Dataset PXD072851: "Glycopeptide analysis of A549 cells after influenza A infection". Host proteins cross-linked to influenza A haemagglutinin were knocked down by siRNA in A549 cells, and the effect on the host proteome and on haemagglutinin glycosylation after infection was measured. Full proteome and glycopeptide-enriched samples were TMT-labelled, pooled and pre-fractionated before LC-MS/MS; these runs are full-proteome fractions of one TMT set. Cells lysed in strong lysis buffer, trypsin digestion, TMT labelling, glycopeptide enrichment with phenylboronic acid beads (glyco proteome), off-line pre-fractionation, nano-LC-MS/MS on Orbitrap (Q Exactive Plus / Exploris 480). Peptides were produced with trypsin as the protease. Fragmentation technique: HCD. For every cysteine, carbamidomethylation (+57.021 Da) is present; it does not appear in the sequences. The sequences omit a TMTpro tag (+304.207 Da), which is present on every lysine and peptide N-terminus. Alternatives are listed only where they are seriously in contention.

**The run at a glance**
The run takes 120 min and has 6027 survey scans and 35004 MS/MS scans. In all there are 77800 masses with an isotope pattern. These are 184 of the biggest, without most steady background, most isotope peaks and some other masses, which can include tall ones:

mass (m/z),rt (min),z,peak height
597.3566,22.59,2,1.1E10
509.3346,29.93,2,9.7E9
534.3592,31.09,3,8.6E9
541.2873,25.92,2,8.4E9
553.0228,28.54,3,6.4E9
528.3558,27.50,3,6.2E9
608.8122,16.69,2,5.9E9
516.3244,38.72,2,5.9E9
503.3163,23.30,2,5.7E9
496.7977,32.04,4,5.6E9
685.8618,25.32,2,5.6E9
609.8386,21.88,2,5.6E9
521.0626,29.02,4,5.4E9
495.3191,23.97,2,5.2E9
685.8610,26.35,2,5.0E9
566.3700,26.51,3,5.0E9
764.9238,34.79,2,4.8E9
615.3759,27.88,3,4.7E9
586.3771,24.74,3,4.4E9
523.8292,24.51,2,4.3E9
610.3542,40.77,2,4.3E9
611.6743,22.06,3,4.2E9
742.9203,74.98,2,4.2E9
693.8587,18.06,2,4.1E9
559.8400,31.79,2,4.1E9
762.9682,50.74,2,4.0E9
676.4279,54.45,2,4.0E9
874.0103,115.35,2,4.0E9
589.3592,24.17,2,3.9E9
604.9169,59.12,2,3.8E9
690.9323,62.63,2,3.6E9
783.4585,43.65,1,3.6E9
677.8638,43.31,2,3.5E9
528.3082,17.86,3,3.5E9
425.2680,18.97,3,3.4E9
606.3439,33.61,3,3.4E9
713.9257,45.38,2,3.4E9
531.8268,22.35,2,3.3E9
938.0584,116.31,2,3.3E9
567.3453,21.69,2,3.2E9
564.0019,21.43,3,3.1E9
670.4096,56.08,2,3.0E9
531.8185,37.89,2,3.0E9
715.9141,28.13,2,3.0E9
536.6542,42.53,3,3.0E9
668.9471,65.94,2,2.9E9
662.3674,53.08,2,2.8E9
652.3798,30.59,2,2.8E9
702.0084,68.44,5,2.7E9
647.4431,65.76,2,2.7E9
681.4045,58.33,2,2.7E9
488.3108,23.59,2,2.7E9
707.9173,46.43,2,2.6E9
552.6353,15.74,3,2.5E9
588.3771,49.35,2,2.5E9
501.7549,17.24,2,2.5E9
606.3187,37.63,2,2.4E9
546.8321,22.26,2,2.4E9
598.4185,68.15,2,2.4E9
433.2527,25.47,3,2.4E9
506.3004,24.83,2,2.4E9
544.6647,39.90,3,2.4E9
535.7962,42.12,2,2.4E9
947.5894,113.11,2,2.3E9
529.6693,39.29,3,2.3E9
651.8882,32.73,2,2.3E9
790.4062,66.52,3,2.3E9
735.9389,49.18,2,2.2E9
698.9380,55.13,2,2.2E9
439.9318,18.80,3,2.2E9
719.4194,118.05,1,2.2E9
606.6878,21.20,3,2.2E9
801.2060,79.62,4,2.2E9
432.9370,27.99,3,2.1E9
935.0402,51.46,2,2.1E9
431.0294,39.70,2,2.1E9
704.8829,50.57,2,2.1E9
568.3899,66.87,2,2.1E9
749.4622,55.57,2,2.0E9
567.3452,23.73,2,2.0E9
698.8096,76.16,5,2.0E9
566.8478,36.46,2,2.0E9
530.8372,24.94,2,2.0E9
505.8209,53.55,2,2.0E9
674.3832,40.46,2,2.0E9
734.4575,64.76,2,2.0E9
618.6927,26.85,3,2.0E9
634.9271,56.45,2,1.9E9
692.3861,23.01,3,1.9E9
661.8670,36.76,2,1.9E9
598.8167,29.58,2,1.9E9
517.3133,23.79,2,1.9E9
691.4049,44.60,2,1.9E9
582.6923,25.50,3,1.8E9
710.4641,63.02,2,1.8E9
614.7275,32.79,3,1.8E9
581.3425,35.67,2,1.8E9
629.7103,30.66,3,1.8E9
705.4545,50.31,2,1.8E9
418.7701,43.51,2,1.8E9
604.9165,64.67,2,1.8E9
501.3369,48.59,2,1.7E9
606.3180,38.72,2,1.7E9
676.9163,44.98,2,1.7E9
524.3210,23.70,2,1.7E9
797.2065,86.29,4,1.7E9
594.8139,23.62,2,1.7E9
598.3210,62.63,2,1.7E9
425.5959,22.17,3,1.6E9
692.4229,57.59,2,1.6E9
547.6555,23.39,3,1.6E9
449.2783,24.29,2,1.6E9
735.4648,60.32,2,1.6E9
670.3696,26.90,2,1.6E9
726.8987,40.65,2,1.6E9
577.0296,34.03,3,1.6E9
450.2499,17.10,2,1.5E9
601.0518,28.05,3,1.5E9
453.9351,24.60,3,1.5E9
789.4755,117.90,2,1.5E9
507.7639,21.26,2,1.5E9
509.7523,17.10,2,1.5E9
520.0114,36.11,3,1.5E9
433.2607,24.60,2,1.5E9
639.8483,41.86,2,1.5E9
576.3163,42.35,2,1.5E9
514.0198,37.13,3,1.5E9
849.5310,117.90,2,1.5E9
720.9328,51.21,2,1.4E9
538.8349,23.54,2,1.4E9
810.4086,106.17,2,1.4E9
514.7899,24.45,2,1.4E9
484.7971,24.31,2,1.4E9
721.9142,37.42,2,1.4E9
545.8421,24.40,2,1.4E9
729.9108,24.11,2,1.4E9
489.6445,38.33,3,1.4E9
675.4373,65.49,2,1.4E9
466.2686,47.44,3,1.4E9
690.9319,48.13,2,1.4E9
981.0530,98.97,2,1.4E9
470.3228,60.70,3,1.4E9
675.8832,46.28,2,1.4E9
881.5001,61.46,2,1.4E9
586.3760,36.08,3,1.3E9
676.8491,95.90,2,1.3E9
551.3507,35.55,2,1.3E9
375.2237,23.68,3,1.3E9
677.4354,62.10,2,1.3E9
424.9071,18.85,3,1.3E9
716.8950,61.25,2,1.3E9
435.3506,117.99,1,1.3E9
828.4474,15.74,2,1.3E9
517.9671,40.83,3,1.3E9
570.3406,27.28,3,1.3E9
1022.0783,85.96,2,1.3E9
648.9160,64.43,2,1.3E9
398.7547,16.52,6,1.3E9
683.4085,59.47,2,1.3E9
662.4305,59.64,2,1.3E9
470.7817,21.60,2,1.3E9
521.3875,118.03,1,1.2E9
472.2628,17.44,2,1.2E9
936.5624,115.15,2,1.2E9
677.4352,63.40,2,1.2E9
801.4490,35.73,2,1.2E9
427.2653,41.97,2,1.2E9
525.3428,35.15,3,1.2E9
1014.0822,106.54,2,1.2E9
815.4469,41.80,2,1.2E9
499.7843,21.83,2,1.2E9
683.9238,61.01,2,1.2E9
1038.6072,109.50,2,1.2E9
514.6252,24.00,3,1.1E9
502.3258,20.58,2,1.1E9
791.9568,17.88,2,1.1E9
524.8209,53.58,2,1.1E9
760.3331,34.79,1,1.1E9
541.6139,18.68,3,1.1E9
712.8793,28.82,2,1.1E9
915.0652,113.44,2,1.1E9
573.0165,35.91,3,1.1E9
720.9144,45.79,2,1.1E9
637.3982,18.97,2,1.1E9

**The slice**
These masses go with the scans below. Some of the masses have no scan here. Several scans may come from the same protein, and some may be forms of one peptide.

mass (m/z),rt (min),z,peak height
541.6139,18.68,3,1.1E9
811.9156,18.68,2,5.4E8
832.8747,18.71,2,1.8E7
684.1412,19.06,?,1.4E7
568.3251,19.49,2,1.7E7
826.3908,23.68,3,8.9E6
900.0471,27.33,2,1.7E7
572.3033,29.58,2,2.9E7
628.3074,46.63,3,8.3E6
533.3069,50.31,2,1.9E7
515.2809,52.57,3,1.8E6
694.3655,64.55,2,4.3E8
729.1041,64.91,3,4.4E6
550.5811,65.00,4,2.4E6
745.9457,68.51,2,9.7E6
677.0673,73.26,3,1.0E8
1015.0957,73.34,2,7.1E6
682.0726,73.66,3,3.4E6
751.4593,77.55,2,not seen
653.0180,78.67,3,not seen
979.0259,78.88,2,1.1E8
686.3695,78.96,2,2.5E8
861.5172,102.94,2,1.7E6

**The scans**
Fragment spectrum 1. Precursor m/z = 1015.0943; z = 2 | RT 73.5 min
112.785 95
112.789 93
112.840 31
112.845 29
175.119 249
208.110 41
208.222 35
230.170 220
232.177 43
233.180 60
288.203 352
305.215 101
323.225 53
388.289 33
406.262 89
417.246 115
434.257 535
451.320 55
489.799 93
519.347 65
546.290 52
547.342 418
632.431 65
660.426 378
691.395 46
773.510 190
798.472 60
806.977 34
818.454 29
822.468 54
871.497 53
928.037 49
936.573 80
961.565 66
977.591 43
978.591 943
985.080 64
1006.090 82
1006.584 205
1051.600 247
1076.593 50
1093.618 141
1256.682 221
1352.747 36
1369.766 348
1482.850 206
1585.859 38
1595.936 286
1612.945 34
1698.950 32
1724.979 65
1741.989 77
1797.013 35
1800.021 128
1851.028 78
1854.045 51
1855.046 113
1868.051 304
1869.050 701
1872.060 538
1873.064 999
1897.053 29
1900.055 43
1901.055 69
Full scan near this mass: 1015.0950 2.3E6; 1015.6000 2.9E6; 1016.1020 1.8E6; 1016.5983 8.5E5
Identified fragments: 175.119 is y1 +R, 288.203 is y2 +I, 417.246 is y3 +E, 546.290 is y4 +E, 978.591 is y5 +K, 489.799 is y5^2+, 1093.618 is y6 +D, 1256.682 is y7 +Y, 1369.766 is y8 +L, 1482.850 is y9 +I, 1595.936 is y10 +L, 798.472 is y10^2+, 434.257 is b1 +E, 547.342 is b2 +L, 660.426 is b3 +I, 773.510 is b4 +L, 936.573 is b5 +Y, 1051.600 is b6 +D, 1612.945 is b8 +KE, 806.977 is b8^2+, 1741.989 is b9 +E, 871.497 is b9^2+, 928.037 is b10^2+ +I, 961.565 is y5-17, 1076.593 is y6-17, 1352.747 is y8-17, 406.262 is a1, 519.347 is a2, 632.431 is a3, 1006.090 is precursor-18^2+, 1006.584 is precursor-17^2+, 691.395 is internal KEE, 305.215 is intact tag
Candidate: ELILYDKEEIR (50%); or ELILYDKEELR (50%)
These differ only by I and L, which have the same mass.

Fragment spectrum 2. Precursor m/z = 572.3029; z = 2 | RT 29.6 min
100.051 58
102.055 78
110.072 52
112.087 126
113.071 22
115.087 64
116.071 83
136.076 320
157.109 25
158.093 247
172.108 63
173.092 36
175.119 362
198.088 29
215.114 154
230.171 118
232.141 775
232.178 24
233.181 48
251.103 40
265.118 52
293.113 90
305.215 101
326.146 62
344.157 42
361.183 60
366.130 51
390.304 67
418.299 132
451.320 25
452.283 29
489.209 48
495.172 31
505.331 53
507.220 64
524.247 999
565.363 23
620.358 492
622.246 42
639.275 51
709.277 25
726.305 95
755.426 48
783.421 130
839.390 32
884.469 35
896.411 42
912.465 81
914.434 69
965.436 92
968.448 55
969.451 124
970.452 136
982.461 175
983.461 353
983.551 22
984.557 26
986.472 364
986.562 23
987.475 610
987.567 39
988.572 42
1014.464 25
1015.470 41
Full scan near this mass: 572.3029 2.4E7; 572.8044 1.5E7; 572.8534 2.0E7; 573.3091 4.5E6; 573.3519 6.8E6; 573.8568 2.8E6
Identified fragments: 175.119 is y1 +R, 232.141 is y2 +G, 361.183 is y3 +E, 524.247 is y4 +Y, 639.275 is y5 +D, 726.305 is y6 +S, 418.299 is b1 +L, 505.331 is b2 +S, 620.358 is b3 +D, 783.421 is b4 +Y, 912.465 is b5 +E, 157.109 is y1-18, 158.093 is y1-17, 215.114 is y2-17, 344.157 is y3-17, 507.220 is y4-17, 622.246 is y5-17, 709.277 is y6-17, 390.304 is a1, 755.426 is a4, 884.469 is a5, 265.118 is internal YE-28, 293.113 is internal YE, 366.130 is internal SDY, 495.172 is internal SDYE, 102.055 is immonium E, 112.087 is immonium R-17, 136.076 is immonium Y, 305.215 is intact tag
Candidate: LSDYEGR (99%)

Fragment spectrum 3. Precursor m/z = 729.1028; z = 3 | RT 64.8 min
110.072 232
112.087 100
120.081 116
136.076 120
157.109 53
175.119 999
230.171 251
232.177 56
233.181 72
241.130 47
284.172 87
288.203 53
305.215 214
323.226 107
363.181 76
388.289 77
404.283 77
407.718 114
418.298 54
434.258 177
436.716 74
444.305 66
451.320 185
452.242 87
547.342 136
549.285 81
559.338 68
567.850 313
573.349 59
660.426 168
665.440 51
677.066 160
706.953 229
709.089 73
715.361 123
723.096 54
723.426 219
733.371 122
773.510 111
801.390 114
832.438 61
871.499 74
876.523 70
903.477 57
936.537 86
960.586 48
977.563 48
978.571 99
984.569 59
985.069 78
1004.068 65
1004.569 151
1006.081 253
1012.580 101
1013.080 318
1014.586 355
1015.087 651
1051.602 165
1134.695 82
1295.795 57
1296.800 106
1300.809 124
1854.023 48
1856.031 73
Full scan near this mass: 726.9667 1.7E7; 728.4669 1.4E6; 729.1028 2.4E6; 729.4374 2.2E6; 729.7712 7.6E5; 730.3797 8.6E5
Identified fragments: 175.119 is y1 +R, 444.305 is y3 +IR, 573.349 is y4 +E, 1134.695 is y6 +KE, 567.850 is y6^2+, 876.523 is y11^2+, 434.258 is b1 +E, 547.342 is b2 +L, 660.426 is b3 +I, 773.510 is b4 +L, 1051.602 is b6 +YD, 871.499 is b9^2+ +KEE, 157.109 is y1-18, 559.338 is y6-17^2+, 723.096 is precursor-18^3+, 723.426 is precursor-17^3+, 112.087 is immonium R-17, 136.076 is immonium Y, 305.215 is intact tag
Candidate: ELILYDKEEIRR (45%); or ELILYDKEELRR (45%)
These differ only by I and L, which have the same mass.

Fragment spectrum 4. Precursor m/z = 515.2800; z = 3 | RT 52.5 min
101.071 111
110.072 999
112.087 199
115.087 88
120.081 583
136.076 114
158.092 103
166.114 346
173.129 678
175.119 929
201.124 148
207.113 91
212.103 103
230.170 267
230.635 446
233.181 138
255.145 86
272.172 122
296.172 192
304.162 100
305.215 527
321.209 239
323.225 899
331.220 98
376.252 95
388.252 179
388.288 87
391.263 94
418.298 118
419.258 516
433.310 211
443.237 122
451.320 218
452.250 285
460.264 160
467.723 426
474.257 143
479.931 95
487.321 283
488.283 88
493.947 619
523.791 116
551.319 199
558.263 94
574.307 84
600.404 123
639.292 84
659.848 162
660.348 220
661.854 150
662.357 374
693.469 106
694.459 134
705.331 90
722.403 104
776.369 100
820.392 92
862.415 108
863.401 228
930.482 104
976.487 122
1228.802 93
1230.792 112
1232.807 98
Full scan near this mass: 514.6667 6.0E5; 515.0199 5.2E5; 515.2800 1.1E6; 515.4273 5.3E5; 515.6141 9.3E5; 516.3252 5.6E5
Identified fragments: 175.119 is y1 +R, 331.220 is y2 +R, 166.114 is y2^2+, 460.264 is y3 +E, 230.635 is y3^2+, 452.250 is b1 +M(+15.99), 551.319 is b2 +V, 158.092 is y1-17, 443.237 is y3-17, 558.263 is y4-17, 705.331 is y5-17, 776.369 is y6-17, 862.415 is y7-18, 863.401 is y7-17, 976.487 is y8-17, 487.321 is b2-64, 600.404 is b3-64, 493.947 is precursor-64^3+, 112.087 is immonium R-17, 120.081 is immonium F, 305.215 is intact tag
Candidate: M(+15.99)VLSAFDERR (99%)

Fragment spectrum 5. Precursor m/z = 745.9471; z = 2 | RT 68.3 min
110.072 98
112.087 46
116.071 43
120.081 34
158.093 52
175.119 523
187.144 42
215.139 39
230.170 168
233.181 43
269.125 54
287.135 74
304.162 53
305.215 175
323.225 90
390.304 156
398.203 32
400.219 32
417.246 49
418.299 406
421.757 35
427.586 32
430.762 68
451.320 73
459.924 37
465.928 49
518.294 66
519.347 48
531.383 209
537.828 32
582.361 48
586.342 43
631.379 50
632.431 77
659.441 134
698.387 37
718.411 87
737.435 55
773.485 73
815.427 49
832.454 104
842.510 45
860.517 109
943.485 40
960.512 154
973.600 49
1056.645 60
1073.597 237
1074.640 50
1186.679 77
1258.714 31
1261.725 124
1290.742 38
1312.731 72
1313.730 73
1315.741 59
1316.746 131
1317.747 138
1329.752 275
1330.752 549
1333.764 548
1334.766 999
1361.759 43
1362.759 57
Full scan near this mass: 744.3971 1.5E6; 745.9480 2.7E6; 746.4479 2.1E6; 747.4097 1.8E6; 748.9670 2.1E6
Identified fragments: 175.119 is y1 +R, 304.162 is y2 +E, 417.246 is y3 +I, 518.294 is y4 +T, 631.379 is y5 +I, 718.411 is y6 +S, 832.454 is y7 +N, 960.512 is y8 +Q, 1073.597 is y9 +I, 418.299 is b1 +L, 531.383 is b2 +I, 659.441 is b3 +Q, 773.485 is b4 +N, 860.517 is b5 +S, 973.600 is b6 +I, 1074.640 is b7 +T, 158.093 is y1-17, 287.135 is y2-17, 400.219 is y3-17, 815.427 is y7-17, 943.485 is y8-17, 842.510 is b5-18, 1056.645 is b7-18, 390.304 is a1, 737.435 is precursor-17^2+, 112.087 is immonium R-17, 305.215 is intact tag
Candidate: LIQNSITIER (50%); or LIQNSLTIER (50%)
These differ only by I and L, which have the same mass.

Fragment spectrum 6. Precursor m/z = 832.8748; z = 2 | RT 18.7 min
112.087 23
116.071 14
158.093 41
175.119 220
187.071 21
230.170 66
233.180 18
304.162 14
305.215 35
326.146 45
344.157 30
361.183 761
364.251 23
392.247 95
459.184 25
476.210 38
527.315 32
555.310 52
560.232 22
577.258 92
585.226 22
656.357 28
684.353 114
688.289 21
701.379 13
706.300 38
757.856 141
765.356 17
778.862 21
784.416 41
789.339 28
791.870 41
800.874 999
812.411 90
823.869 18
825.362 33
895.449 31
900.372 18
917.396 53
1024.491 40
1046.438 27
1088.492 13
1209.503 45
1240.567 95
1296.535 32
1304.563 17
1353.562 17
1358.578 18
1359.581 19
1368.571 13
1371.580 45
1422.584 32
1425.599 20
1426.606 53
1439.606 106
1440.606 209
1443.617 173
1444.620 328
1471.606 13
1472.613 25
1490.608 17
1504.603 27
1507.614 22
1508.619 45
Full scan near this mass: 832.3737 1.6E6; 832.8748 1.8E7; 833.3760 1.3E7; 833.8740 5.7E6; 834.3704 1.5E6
Identified fragments: 175.119 is y1 +R, 304.162 is y2 +E, 361.183 is y3 +G, 476.210 is y4 +D, 577.258 is y5 +T, 706.300 is y6 +E, 392.247 is b1 +S, 555.310 is b2 +Y, 684.353 is b3 +E, 812.411 is b4 +Q, 1088.492 is b6 +M(+15.99)E, 1304.563 is b8 +TD, 158.093 is y1-17, 344.157 is y3-17, 459.184 is y4-17, 560.232 is y5-17, 688.289 is y6-18, 789.339 is y7-64, 917.396 is y8-64, 1046.438 is y9-64, 1209.503 is y10-64, 895.449 is b5-64, 1024.491 is b6-64, 1240.567 is b8-64, 1472.613 is b10-18, 364.251 is a1, 527.315 is a2, 656.357 is a3, 784.416 is a4, 800.874 is precursor-64^2+, 823.869 is precursor-18^2+, 112.087 is immonium R-17, 305.215 is intact tag
Candidate: SYEQM(+15.99)ETDGER (99%)

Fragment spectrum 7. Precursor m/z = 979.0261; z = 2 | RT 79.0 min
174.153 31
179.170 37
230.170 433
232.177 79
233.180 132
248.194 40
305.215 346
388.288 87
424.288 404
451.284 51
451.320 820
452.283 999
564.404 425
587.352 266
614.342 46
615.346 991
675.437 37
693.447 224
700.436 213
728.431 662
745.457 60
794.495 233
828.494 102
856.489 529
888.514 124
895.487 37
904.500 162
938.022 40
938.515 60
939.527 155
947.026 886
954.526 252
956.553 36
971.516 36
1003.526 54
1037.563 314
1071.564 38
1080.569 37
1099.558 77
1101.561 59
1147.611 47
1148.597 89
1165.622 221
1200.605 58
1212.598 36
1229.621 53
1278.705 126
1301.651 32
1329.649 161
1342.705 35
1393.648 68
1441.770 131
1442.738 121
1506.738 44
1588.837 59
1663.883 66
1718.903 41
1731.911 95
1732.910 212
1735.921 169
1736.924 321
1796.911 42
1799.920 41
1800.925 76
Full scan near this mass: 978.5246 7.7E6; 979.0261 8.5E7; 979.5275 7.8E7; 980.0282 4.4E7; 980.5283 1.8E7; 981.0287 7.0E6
Identified fragments: 451.320 is y1 +K, 564.404 is y2 +L, 693.447 is y3 +E, 794.495 is y4 +T, 954.526 is y5 +C, 1101.561 is y6 +M(+15.99), 1229.621 is y7 +Q, 1342.705 is y8 +I, 452.283 is b1 +F, 615.346 is b2 +Y, 728.431 is b3 +I, 856.489 is b4 +Q, 1003.526 is b5 +M(+15.99), 1393.648 is b8 +CTE, 1506.738 is b9 +L, 675.437 is y3-18, 1037.563 is y6-64, 1165.622 is y7-64, 1212.598 is y7-17, 1278.705 is y8-64, 1441.770 is y9-64, 939.527 is b5-64, 1099.558 is b6-64, 1200.605 is b7-64, 1329.649 is b8-64, 1442.738 is b9-64, 424.288 is a1, 587.352 is a2, 700.436 is a3, 828.494 is a4, 947.026 is precursor-64^2+, 305.215 is intact tag
Candidate: FYIQM(+15.99)CTELK (50%); or FYIQM(+15.99)CTEIK (50%)
These differ only by I and L, which have the same mass.

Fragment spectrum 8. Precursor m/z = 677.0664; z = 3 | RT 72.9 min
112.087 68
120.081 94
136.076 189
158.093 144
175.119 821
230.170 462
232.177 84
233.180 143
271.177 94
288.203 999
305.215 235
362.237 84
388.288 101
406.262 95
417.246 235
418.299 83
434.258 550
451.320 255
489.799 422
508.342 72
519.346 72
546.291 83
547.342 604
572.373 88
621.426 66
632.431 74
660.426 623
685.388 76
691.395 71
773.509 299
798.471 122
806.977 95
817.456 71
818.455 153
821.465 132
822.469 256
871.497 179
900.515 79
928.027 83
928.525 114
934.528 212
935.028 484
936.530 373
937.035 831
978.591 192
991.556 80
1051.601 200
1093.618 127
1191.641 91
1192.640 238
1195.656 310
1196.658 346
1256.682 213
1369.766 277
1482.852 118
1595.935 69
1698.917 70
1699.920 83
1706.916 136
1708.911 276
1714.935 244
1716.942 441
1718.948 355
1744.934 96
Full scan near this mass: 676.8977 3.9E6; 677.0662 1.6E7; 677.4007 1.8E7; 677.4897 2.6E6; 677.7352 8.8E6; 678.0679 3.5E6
Identified fragments: 175.119 is y1 +R, 288.203 is y2 +I, 417.246 is y3 +E, 546.291 is y4 +E, 978.591 is y5 +K, 489.799 is y5^2+, 1093.618 is y6 +D, 1256.682 is y7 +Y, 1369.766 is y8 +L, 685.388 is y8^2+, 1482.852 is y9 +I, 1595.935 is y10 +L, 798.471 is y10^2+, 434.258 is b1 +E, 547.342 is b2 +L, 660.426 is b3 +I, 773.509 is b4 +L, 1051.601 is b6 +YD, 806.977 is b8^2+ +KE, 871.497 is b9^2+ +E, 158.093 is y1-17, 271.177 is y2-17, 406.262 is a1, 519.346 is a2, 632.431 is a3, 691.395 is internal KEE, 112.087 is immonium R-17, 136.076 is immonium Y, 305.215 is intact tag
Candidate: ELILYDKEEIR (50%); or ELILYDKEELR (50%)
These differ only by I and L, which have the same mass.

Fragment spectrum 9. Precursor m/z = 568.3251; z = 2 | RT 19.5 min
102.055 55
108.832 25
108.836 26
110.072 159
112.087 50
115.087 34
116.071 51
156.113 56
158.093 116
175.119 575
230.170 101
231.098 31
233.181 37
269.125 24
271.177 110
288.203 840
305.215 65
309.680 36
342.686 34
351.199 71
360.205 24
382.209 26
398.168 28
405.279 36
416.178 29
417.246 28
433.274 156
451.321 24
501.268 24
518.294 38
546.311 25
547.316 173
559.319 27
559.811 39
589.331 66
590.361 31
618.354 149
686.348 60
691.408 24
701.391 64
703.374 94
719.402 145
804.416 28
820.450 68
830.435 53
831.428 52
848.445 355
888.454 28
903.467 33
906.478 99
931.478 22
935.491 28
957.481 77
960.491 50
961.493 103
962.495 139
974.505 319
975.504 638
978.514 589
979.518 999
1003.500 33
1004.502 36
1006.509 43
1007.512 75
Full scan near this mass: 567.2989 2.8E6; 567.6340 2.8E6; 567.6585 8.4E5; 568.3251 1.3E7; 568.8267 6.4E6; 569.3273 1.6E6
Identified fragments: 175.119 is y1 +R, 288.203 is y2 +I, 417.246 is y3 +E, 518.294 is y4 +T, 589.331 is y5 +A, 703.374 is y6 +N, 433.274 is b1 +Q, 547.316 is b2 +N, 618.354 is b3 +A, 719.402 is b4 +T, 848.445 is b5 +E, 158.093 is y1-17, 271.177 is y2-17, 501.268 is y4-17, 686.348 is y6-17, 701.391 is b4-18, 830.435 is b5-18, 405.279 is a1, 590.361 is a3, 691.408 is a4, 820.450 is a5, 559.319 is precursor-18^2+, 559.811 is precursor-17^2+, 231.098 is internal TE, 416.178 is internal NATE, 102.055 is immonium E, 112.087 is immonium R-17, 305.215 is intact tag
Candidate: QNATEIR (99%)

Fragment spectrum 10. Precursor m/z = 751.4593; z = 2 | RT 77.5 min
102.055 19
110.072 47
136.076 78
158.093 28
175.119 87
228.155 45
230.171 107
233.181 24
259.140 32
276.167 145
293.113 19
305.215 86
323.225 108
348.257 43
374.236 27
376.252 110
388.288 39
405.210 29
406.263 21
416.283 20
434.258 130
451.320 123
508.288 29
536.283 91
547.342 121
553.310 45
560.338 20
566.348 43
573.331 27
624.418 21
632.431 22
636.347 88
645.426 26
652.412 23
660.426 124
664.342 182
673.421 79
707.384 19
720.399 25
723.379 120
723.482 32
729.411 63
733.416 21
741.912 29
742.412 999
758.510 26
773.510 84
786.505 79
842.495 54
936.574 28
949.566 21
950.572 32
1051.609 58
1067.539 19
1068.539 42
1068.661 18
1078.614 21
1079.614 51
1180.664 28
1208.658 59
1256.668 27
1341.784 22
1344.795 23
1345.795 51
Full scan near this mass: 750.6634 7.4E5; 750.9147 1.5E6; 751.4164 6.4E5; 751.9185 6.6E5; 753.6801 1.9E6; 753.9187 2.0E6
Identified fragments: 451.320 is y1 +K, 566.348 is y2 +D, 729.411 is y3 +Y, 842.495 is y4 +L, 1068.661 is y6 +LI, 434.258 is b1 +E, 547.342 is b2 +L, 660.426 is b3 +I, 773.510 is b4 +L, 936.574 is b5 +Y, 1051.609 is b6 +D, 406.263 is a1, 632.431 is a3, 102.055 is immonium E, 136.076 is immonium Y, 305.215 is intact tag
Candidate: ELILYDK (99%)

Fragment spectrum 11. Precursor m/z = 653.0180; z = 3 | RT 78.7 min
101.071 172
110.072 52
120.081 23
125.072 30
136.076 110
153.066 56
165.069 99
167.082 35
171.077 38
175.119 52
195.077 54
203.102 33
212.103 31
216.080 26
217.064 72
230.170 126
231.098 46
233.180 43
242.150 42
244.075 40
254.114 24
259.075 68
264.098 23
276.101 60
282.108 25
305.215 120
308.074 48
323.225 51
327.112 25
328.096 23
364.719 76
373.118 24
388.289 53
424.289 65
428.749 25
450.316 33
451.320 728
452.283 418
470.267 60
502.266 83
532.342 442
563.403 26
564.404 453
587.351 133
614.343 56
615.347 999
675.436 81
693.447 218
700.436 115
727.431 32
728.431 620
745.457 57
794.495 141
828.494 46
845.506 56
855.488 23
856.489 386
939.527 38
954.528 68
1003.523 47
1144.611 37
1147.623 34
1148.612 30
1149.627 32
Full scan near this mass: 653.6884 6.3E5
Identified fragments: 451.320 is y1 +K, 564.404 is y2 +L, 693.447 is y3 +E, 794.495 is y4 +T, 954.528 is y5 +C, 452.283 is b1 +F, 615.347 is b2 +Y, 728.431 is b3 +I, 856.489 is b4 +Q, 1003.523 is b5 +M(+15.99), 675.436 is y3-18, 939.527 is b5-64, 424.289 is a1, 587.351 is a2, 700.436 is a3, 828.494 is a4, 203.102 is internal TE-28, 231.098 is internal TE, 242.150 is internal IQ, 276.101 is internal QM(+15.99), 308.074 is internal M(+15.99)C, 101.071 is immonium Q, 120.081 is immonium F, 136.076 is immonium Y, 305.215 is intact tag
Candidate: FYIQM(+15.99)CTELK (50%); or FYIQM(+15.99)CTEIK (50%)
These differ only by I and L, which have the same mass.

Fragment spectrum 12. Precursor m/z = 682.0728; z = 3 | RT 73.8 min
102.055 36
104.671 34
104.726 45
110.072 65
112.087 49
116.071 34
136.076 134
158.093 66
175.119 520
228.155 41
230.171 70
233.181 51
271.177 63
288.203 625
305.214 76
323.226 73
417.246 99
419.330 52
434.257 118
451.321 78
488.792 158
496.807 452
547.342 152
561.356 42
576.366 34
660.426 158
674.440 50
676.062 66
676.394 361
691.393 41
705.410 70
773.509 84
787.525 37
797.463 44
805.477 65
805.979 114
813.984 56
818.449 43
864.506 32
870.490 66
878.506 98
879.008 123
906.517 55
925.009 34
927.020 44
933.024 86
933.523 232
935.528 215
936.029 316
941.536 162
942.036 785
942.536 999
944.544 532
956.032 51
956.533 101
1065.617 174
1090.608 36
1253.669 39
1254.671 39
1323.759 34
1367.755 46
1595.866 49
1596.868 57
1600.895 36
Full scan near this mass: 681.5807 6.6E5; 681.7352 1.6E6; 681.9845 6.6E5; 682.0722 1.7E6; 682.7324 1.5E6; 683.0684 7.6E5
Identified fragments: 175.119 is y1 +R, 288.203 is y2 +I, 417.246 is y3 +E, 805.477 is y10^2+, 434.257 is b1 +E, 547.342 is b2 +L, 660.426 is b3 +I, 773.509 is b4 +L, 1065.617 is b6 +YE, 813.984 is b8^2+ +KE, 878.506 is b9^2+ +E, 158.093 is y1-17, 271.177 is y2-17, 1090.608 is y6-17, 1253.669 is y7-17, 676.062 is precursor-17^3+, 691.393 is internal EKE, 102.055 is immonium E, 112.087 is immonium R-17, 136.076 is immonium Y, 305.214 is intact tag, 676.394 is precursor-17^3+ 13C, 805.979 is y10^2+ 13C, 879.008 is b9^2+ 13C, 1254.671 is y7-17 13C
Candidate: ELILYEKEEIR as its M+1 isotope (99%)

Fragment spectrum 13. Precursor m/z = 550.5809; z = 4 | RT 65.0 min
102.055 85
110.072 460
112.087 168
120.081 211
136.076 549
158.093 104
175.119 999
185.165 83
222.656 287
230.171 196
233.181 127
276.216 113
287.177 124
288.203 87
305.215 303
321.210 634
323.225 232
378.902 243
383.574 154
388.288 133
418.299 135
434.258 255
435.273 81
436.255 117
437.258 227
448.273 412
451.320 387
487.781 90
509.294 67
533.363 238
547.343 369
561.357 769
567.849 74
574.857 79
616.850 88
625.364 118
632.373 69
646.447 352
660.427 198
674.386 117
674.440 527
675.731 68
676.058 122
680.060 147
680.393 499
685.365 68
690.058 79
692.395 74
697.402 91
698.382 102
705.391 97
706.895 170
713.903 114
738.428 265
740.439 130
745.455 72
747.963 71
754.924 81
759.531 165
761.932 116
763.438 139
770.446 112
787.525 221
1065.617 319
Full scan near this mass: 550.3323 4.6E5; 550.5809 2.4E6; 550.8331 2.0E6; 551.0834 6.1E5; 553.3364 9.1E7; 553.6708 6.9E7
Identified fragments: 175.119 is y1 +R, 222.656 is y3^2+ +IR, 287.177 is y4^2+ +E, 567.849 is y6^2+ +KE, 378.902 is y6^3+, 632.373 is y7^2+ +E, 713.903 is y8^2+ +Y, 770.446 is y9^2+ +L, 434.258 is b1 +E, 547.343 is b2 +L, 660.427 is b3 +I, 1065.617 is b6 +LYE, 675.731 is b11^3+, 158.093 is y1-17, 685.365 is y5-17, 705.391 is y8-17^2+, 761.932 is y9-17^2+, 102.055 is immonium E, 112.087 is immonium R-17, 136.076 is immonium Y, 305.215 is intact tag
Candidate: ELILYEKEEIRR (99%)

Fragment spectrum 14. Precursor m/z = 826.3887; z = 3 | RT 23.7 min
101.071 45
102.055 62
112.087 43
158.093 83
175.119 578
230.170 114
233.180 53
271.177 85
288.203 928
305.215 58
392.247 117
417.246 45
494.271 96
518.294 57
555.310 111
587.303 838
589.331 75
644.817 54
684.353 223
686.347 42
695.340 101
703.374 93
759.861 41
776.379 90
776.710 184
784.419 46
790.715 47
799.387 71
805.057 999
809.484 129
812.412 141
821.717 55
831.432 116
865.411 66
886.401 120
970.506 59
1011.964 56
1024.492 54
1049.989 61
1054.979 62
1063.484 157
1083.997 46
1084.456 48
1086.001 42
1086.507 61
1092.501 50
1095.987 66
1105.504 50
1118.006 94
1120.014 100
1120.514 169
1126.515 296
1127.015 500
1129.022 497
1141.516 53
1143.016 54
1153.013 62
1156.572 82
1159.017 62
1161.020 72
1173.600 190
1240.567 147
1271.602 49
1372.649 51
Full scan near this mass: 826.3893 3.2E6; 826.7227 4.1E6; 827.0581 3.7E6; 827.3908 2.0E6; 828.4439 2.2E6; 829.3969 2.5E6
Relative to scan 6, the neutral mass is about 812.41 Da heavier. The peaks in common include scan 6's b1, b2, b3, b4 and y1. Shifted by that mass: that scan's y3 to 1173.600 (y10 here).
Identified fragments: 175.119 is y1 +R, 288.203 is y2 +I, 417.246 is y3 +E, 518.294 is y4 +T, 589.331 is y5 +A, 703.374 is y6 +N, 831.432 is y7 +Q, 494.271 is y8^2+ +R, 1173.600 is y10 +GE, 587.303 is y10^2+, 644.817 is y11^2+ +D, 695.340 is y12^2+ +T, 759.861 is y13^2+ +E, 392.247 is b1 +S, 555.310 is b2 +Y, 684.353 is b3 +E, 812.412 is b4 +Q, 158.093 is y1-17, 271.177 is y2-17, 686.347 is y6-17, 970.506 is y8-17, 1156.572 is y10-17, 1271.602 is y11-17, 1372.649 is y12-17, 1024.492 is b6-64, 1240.567 is b8-64, 1143.016 is b17-18^2+, 784.419 is a4, 805.057 is precursor-64^3+, 101.071 is immonium Q, 102.055 is immonium E, 112.087 is immonium R-17, 305.215 is intact tag
Candidate: SYEQM(+15.99)ETDGERQNATEIR (99%)

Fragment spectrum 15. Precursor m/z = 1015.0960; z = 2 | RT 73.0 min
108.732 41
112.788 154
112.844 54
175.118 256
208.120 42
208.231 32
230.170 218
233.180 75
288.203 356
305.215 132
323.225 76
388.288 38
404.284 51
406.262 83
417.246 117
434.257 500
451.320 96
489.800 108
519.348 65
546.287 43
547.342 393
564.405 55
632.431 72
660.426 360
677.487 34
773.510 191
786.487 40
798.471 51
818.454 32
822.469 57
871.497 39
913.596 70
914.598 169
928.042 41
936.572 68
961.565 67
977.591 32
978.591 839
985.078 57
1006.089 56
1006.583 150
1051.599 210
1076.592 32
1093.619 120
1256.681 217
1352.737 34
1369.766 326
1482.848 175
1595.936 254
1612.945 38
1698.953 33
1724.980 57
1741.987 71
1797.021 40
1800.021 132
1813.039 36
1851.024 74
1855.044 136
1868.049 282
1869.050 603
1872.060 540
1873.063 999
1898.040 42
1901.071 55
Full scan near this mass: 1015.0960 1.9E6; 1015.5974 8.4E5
Identified fragments: 175.118 is y1 +R, 288.203 is y2 +I, 417.246 is y3 +E, 546.287 is y4 +E, 978.591 is y5 +K, 489.800 is y5^2+, 1093.619 is y6 +D, 1256.681 is y7 +Y, 1369.766 is y8 +L, 1482.848 is y9 +I, 1595.936 is y10 +L, 798.471 is y10^2+, 434.257 is b1 +E, 547.342 is b2 +L, 660.426 is b3 +I, 773.510 is b4 +L, 936.572 is b5 +Y, 1051.599 is b6 +D, 1612.945 is b8 +KE, 1741.987 is b9 +E, 871.497 is b9^2+, 928.042 is b10^2+ +I, 961.565 is y5-17, 1076.592 is y6-17, 1352.737 is y8-17, 406.262 is a1, 519.348 is a2, 632.431 is a3, 1006.089 is precursor-18^2+, 1006.583 is precursor-17^2+, 305.215 is intact tag
Candidate: ELILYDKEEIR (50%); or ELILYDKEELR (50%)
These differ only by I and L, which have the same mass.

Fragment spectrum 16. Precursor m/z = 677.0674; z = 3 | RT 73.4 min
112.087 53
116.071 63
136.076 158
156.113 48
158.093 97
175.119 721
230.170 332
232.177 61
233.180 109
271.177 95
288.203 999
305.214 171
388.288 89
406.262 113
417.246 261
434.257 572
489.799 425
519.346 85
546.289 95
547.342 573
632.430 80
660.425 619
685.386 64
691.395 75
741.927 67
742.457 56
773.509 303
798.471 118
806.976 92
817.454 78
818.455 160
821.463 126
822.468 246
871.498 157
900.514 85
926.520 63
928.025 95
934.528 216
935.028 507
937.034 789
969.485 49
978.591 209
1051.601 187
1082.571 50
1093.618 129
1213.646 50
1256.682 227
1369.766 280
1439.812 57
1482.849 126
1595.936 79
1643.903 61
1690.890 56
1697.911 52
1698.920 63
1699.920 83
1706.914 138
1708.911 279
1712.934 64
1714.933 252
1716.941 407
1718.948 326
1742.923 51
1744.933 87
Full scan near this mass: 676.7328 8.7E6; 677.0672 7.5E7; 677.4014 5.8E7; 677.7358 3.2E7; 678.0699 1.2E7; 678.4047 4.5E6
Identified fragments: 175.119 is y1 +R, 288.203 is y2 +I, 417.246 is y3 +E, 546.289 is y4 +E, 978.591 is y5 +K, 489.799 is y5^2+, 1093.618 is y6 +D, 1256.682 is y7 +Y, 1369.766 is y8 +L, 685.386 is y8^2+, 1482.849 is y9 +I, 741.927 is y9^2+, 1595.936 is y10 +L, 798.471 is y10^2+, 434.257 is b1 +E, 547.342 is b2 +L, 660.425 is b3 +I, 773.509 is b4 +L, 1051.601 is b6 +YD, 742.457 is b7^2+ +K, 806.976 is b8^2+ +E, 871.498 is b9^2+ +E, 158.093 is y1-17, 271.177 is y2-17, 406.262 is a1, 519.346 is a2, 632.430 is a3, 691.395 is internal KEE, 112.087 is immonium R-17, 136.076 is immonium Y, 305.214 is intact tag
Candidate: ELILYDKEEIR (50%); or ELILYDKEELR (50%)
These differ only by I and L, which have the same mass.

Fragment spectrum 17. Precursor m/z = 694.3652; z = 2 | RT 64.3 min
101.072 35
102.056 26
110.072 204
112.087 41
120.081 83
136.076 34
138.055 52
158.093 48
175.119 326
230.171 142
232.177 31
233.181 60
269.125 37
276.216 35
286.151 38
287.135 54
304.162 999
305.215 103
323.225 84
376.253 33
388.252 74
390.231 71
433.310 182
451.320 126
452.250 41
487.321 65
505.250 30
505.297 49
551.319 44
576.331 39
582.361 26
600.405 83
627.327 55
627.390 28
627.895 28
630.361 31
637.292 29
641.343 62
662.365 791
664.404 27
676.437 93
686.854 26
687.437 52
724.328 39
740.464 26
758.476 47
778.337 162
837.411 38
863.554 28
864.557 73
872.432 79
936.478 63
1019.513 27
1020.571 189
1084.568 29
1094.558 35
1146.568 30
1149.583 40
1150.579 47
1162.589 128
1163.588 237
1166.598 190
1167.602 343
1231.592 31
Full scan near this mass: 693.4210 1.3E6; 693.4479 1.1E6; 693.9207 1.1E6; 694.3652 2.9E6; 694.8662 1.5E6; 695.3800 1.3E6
Relative to scan 4, this peptide measures about 156.10 Da lighter. Recurring here: scan 4's b1, b2 and y1. Moved by the same mass: that scan's y3 to 304.162 (y2 here).
Identified fragments: 175.119 is y1 +R, 304.162 is y2 +E, 637.292 is y5 +AFD, 724.328 is y6 +S, 837.411 is y7 +L, 936.478 is y8 +V, 452.250 is b1 +M(+15.99), 551.319 is b2 +V, 664.404 is b3 +L, 1084.568 is b7, 158.093 is y1-17, 286.151 is y2-18, 287.135 is y2-17, 487.321 is b2-64, 600.405 is b3-64, 687.437 is b4-64, 758.476 is b5-64, 1020.571 is b7-64, 662.365 is precursor-64^2+, 102.056 is immonium E, 112.087 is immonium R-17, 120.081 is immonium F, 305.215 is intact tag
Candidate: M(+15.99)VLSAFDER (99%)

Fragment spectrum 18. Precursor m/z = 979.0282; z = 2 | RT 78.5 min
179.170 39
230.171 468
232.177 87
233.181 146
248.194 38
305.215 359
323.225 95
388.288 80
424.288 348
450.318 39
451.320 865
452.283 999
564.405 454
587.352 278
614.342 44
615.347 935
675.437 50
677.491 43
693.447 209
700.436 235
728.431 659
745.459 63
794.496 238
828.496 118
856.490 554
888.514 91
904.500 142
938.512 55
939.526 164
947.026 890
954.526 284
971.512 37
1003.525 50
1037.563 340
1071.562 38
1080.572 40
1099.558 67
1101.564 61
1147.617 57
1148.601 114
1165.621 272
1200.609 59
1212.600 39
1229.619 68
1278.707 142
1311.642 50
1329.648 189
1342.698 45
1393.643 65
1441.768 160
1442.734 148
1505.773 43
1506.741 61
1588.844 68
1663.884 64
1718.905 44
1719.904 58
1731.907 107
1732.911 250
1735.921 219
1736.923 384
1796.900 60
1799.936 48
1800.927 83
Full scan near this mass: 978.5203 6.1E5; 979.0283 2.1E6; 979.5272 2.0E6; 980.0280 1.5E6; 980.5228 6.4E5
Identified fragments: 451.320 is y1 +K, 564.405 is y2 +L, 693.447 is y3 +E, 794.496 is y4 +T, 954.526 is y5 +C, 1101.564 is y6 +M(+15.99), 1229.619 is y7 +Q, 1342.698 is y8 +I, 1505.773 is y9 +Y, 452.283 is b1 +F, 615.347 is b2 +Y, 728.431 is b3 +I, 856.490 is b4 +Q, 1003.525 is b5 +M(+15.99), 1393.643 is b8 +CTE, 1506.741 is b9 +L, 675.437 is y3-18, 1037.563 is y6-64, 1165.621 is y7-64, 1212.600 is y7-17, 1278.707 is y8-64, 1441.768 is y9-64, 939.526 is b5-64, 1099.558 is b6-64, 1200.609 is b7-64, 1329.648 is b8-64, 1442.734 is b9-64, 424.288 is a1, 587.352 is a2, 700.436 is a3, 828.496 is a4, 947.026 is precursor-64^2+, 305.215 is intact tag
Candidate: FYIQM(+15.99)CTELK (50%); or FYIQM(+15.99)CTEIK (50%)
These differ only by I and L, which have the same mass.

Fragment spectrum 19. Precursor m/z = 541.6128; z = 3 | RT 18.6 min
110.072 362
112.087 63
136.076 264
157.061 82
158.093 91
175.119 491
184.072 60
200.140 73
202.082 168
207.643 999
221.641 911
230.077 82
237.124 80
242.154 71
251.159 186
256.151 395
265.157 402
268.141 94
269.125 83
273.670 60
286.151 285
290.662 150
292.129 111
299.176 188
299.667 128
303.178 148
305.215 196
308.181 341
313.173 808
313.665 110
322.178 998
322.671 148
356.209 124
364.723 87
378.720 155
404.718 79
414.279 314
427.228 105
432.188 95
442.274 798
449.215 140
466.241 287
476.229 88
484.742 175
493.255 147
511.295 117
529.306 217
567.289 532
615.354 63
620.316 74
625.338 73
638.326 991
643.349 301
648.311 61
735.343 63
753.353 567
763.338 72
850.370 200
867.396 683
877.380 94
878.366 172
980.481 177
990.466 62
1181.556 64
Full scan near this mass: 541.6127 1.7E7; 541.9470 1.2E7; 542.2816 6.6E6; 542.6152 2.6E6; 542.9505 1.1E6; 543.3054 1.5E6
Identified fragments: 175.119 is y1 +R, 303.178 is y2 +Q, 466.241 is y3 +Y, 567.289 is y4 +T, 638.326 is y5 +A, 753.353 is y6 +D, 867.396 is y7 +N, 980.481 is y8 +L, 1181.556 is y10 +SN, 442.274 is b1 +H, 221.641 is b1^2+, 529.306 is b2 +S, 265.157 is b2^2+, 643.349 is b3 +N, 322.178 is b3^2+, 378.720 is b4^2+ +L, 493.255 is b6^2+ +ND, 158.093 is y1-17, 286.151 is y2-17, 449.215 is y3-17, 620.316 is y5-18, 735.343 is y6-18, 850.370 is y7-17, 511.295 is b2-18, 256.151 is b2-18^2+, 625.338 is b3-18, 313.173 is b3-18^2+, 313.665 is b3-17^2+, 427.228 is b5-17^2+, 484.742 is b6-17^2+, 414.279 is a1, 615.354 is a3, 184.072 is internal SN-18, 202.082 is internal SN, 230.077 is internal ND, 292.129 is internal YQ, 110.072 is immonium H, 112.087 is immonium R-17, 136.076 is immonium Y, 305.215 is intact tag
Candidate: HSNLNDATYQR (99%)

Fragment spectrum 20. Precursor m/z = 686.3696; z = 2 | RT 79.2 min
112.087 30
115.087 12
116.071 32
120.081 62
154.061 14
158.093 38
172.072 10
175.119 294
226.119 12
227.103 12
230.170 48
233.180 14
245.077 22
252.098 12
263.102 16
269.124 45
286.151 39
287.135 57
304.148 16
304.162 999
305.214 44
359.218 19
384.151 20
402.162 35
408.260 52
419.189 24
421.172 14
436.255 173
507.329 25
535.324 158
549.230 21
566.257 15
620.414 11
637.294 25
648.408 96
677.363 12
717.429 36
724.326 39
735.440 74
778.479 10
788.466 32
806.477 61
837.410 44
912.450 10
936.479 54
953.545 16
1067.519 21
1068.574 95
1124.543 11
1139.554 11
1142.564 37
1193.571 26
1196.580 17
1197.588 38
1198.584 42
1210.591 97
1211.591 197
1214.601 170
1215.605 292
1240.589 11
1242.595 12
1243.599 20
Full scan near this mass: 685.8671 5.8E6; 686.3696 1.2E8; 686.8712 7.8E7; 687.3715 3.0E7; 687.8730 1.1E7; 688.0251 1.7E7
Compared with scan 17, the neutral mass is about 15.99 Da lighter. The peaks in common include scan 17's y1, y2, y5, y6, y7 and y8. Shifted by that mass: scan 17's b1 to 436.255, b2 to 535.324, b3 to 648.408, b7 to 1068.574.
Identified fragments: 175.119 is y1 +R, 304.162 is y2 +E, 419.189 is y3 +D, 566.257 is y4 +F, 637.294 is y5 +A, 724.326 is y6 +S, 837.410 is y7 +L, 936.479 is y8 +V, 436.255 is b1 +M, 535.324 is b2 +V, 648.408 is b3 +L, 735.440 is b4 +S, 806.477 is b5 +A, 953.545 is b6 +F, 1068.574 is b7 +D, 158.093 is y1-17, 286.151 is y2-18, 287.135 is y2-17, 402.162 is y3-17, 549.230 is y4-17, 717.429 is b4-18, 788.466 is b5-18, 408.260 is a1, 507.329 is a2, 620.414 is a3, 778.479 is a5, 677.363 is precursor-18^2+, 245.077 is internal DE, 263.102 is internal FD, 421.172 is internal SAFD, 112.087 is immonium R-17, 120.081 is immonium F, 305.214 is intact tag
Candidate: MVLSAFDER (99%)

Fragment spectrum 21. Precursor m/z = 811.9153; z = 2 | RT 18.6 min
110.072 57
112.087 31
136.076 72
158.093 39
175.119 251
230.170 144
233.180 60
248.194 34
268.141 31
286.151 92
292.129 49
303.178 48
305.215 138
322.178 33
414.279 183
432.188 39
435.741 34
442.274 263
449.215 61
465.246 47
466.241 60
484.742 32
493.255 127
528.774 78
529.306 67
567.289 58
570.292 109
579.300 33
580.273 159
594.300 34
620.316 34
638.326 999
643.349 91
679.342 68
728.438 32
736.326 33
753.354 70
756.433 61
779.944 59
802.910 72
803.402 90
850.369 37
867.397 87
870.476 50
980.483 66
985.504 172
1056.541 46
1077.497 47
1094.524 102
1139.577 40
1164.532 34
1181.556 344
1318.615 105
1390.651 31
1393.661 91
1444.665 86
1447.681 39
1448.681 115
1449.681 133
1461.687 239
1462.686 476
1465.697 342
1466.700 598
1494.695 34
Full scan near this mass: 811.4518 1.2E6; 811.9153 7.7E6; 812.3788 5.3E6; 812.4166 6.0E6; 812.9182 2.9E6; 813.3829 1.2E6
The same neutral mass as scan 19, in a different charge state and at about the same time. The peaks in common include scan 19's y2, y3, y4, y5, y6, y7, y8 and y10.
Identified fragments: 175.119 is y1 +R, 303.178 is y2 +Q, 466.241 is y3 +Y, 567.289 is y4 +T, 638.326 is y5 +A, 753.354 is y6 +D, 867.397 is y7 +N, 980.483 is y8 +L, 1094.524 is y9 +N, 1181.556 is y10 +S, 442.274 is b1 +H, 529.306 is b2 +S, 643.349 is b3 +N, 756.433 is b4 +L, 870.476 is b5 +N, 435.741 is b5^2+, 985.504 is b6 +D, 493.255 is b6^2+, 1056.541 is b7 +A, 528.774 is b7^2+, 579.300 is b8^2+ +T, 158.093 is y1-17, 286.151 is y2-17, 449.215 is y3-17, 620.316 is y5-18, 736.326 is y6-17, 850.369 is y7-17, 1077.497 is y9-17, 1164.532 is y10-17, 484.742 is b6-17^2+, 1139.577 is b8-18, 570.292 is b8-18^2+, 414.279 is a1, 728.438 is a4, 802.910 is precursor-18^2+, 803.402 is precursor-17^2+, 292.129 is internal YQ, 110.072 is immonium H, 112.087 is immonium R-17, 136.076 is immonium Y, 305.215 is intact tag
Candidate: HSNLNDATYQR (99%)

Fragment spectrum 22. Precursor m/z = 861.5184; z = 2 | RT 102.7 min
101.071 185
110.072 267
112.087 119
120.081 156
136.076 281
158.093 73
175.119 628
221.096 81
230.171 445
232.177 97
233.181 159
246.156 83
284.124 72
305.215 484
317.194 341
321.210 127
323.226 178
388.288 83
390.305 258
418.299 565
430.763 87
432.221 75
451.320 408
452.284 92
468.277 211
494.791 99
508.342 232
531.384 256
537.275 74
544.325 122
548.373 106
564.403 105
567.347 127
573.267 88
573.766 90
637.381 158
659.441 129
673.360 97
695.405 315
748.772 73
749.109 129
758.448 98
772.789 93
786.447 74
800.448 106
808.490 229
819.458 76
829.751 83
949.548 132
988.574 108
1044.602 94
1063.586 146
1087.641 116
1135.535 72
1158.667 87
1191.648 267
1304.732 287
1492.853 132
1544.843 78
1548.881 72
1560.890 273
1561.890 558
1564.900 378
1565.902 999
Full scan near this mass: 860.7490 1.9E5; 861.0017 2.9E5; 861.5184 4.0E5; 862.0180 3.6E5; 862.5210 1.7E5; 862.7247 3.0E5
Identified fragments: 175.119 is y1 +R, 949.548 is y8, 1063.586 is y9 +N, 1191.648 is y10 +Q, 1304.732 is y11 +L, 418.299 is b1 +L, 531.384 is b2 +L, 659.441 is b3 +Q, 988.574 is b6 +NSQ, 1087.641 is b7 +V, 158.093 is y1-17, 390.305 is a1, 101.071 is immonium Q, 112.087 is immonium R-17, 120.081 is immonium F, 305.215 is intact tag
Candidate: LLQNSQVFSLIR (25%); or LLQNSQVFSIIR (25%); or LIQNSQVFSLIR (25%); or LLQNSQVFSLLR (25%)
These differ only by I and L, which have the same mass.

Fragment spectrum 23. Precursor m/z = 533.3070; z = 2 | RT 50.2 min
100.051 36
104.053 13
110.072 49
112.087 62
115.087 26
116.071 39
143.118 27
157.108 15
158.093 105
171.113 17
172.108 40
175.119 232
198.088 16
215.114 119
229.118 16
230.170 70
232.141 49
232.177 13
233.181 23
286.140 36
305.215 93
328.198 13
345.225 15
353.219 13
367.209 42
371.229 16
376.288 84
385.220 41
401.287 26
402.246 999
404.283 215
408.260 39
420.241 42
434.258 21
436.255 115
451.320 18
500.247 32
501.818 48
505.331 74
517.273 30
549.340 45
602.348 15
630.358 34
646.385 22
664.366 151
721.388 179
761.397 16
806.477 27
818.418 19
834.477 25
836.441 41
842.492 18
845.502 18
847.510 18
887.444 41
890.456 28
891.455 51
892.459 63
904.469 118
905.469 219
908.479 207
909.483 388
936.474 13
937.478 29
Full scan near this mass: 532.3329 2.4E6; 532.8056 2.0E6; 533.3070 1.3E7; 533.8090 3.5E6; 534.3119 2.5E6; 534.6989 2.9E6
Identified fragments: 175.119 is y1 +R, 232.141 is y2 +G, 345.225 is y3 +I, 402.246 is y4 +G, 517.273 is y5 +D, 630.358 is y6 +I, 436.255 is b1 +M, 549.340 is b2 +I, 664.366 is b3 +D, 721.388 is b4 +G, 834.477 is b5 +I, 157.108 is y1-18, 158.093 is y1-17, 215.114 is y2-17, 328.198 is y3-17, 385.220 is y4-17, 500.247 is y5-17, 408.260 is a1, 806.477 is a5, 143.118 is internal GI-28, 171.113 is internal GI, 229.118 is internal ID, 286.140 is internal IDG, 104.053 is immonium M, 112.087 is immonium R-17, 305.215 is intact tag
Candidate: MIDGIGR (90%); or MLDGLGR (10%)
These differ only by I and L, which have the same mass.

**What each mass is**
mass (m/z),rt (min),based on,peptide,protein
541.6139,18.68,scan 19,HSNLNDATYQR,Nucleoprotein (A0A516TQ93)
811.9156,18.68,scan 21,HSNLNDATYQR,Nucleoprotein (A0A516TQ93)
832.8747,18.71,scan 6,SYEQM(+15.99)ETDGER,Nucleoprotein (A0A516TQ93)
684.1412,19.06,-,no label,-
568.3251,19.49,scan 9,QNATEIR,Nucleoprotein (A0A516TQ93)
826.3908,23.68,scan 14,SYEQM(+15.99)ETDGERQNATEIR,Nucleoprotein (A0A516TQ93)
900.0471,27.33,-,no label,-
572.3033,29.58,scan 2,LSDYEGR,Nucleoprotein (A0A516TQ93)
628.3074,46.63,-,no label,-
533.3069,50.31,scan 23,MIDGIGR,Nucleoprotein (A0A516TQ93)
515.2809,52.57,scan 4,M(+15.99)VLSAFDERR,Nucleoprotein (A0A516TQ93)
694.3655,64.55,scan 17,M(+15.99)VLSAFDER,Nucleoprotein (A0A516TQ93)
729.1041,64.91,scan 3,ELILYDKEEIRR (I or L uncertain),Nucleoprotein (A0A516TQ93)
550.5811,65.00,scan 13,ELILYEKEEIRR,a variant or close relative of Nucleoprotein (A0A516TQ93)
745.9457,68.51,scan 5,LIQNSITIER (I or L uncertain),Nucleoprotein (A0A516TQ93)
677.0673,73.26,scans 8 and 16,ELILYDKEEIR (I or L uncertain),Nucleoprotein (A0A516TQ93)
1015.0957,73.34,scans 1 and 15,ELILYDKEEIR (I or L uncertain),Nucleoprotein (A0A516TQ93)
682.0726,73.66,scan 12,ELILYEKEEIR as its M+1 isotope,a variant or close relative of Nucleoprotein (A0A516TQ93)
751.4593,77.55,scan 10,ELILYDK,Nucleoprotein (A0A516TQ93)
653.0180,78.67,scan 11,FYIQM(+15.99)CTELK (I or L uncertain),Nucleoprotein (A0A516TQ93)
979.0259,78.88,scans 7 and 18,FYIQM(+15.99)CTELK (I or L uncertain),Nucleoprotein (A0A516TQ93)
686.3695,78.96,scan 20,MVLSAFDER,Nucleoprotein (A0A516TQ93)
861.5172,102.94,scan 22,LLQNSQVFSLIR (I or L uncertain),a variant or close relative of Nucleoprotein (A0A516TQ93)

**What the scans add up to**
- Scans 1, 2, 3, 4, 5, 6, 7, 8, 9, 10, 11, 12, 13, 14, 15, 16, 17, 18, 19, 20, 21, 22 and 23: 16 peptides of Nucleoprotein (NP, A0A516TQ93, Influenza A virus) or of its close relatives.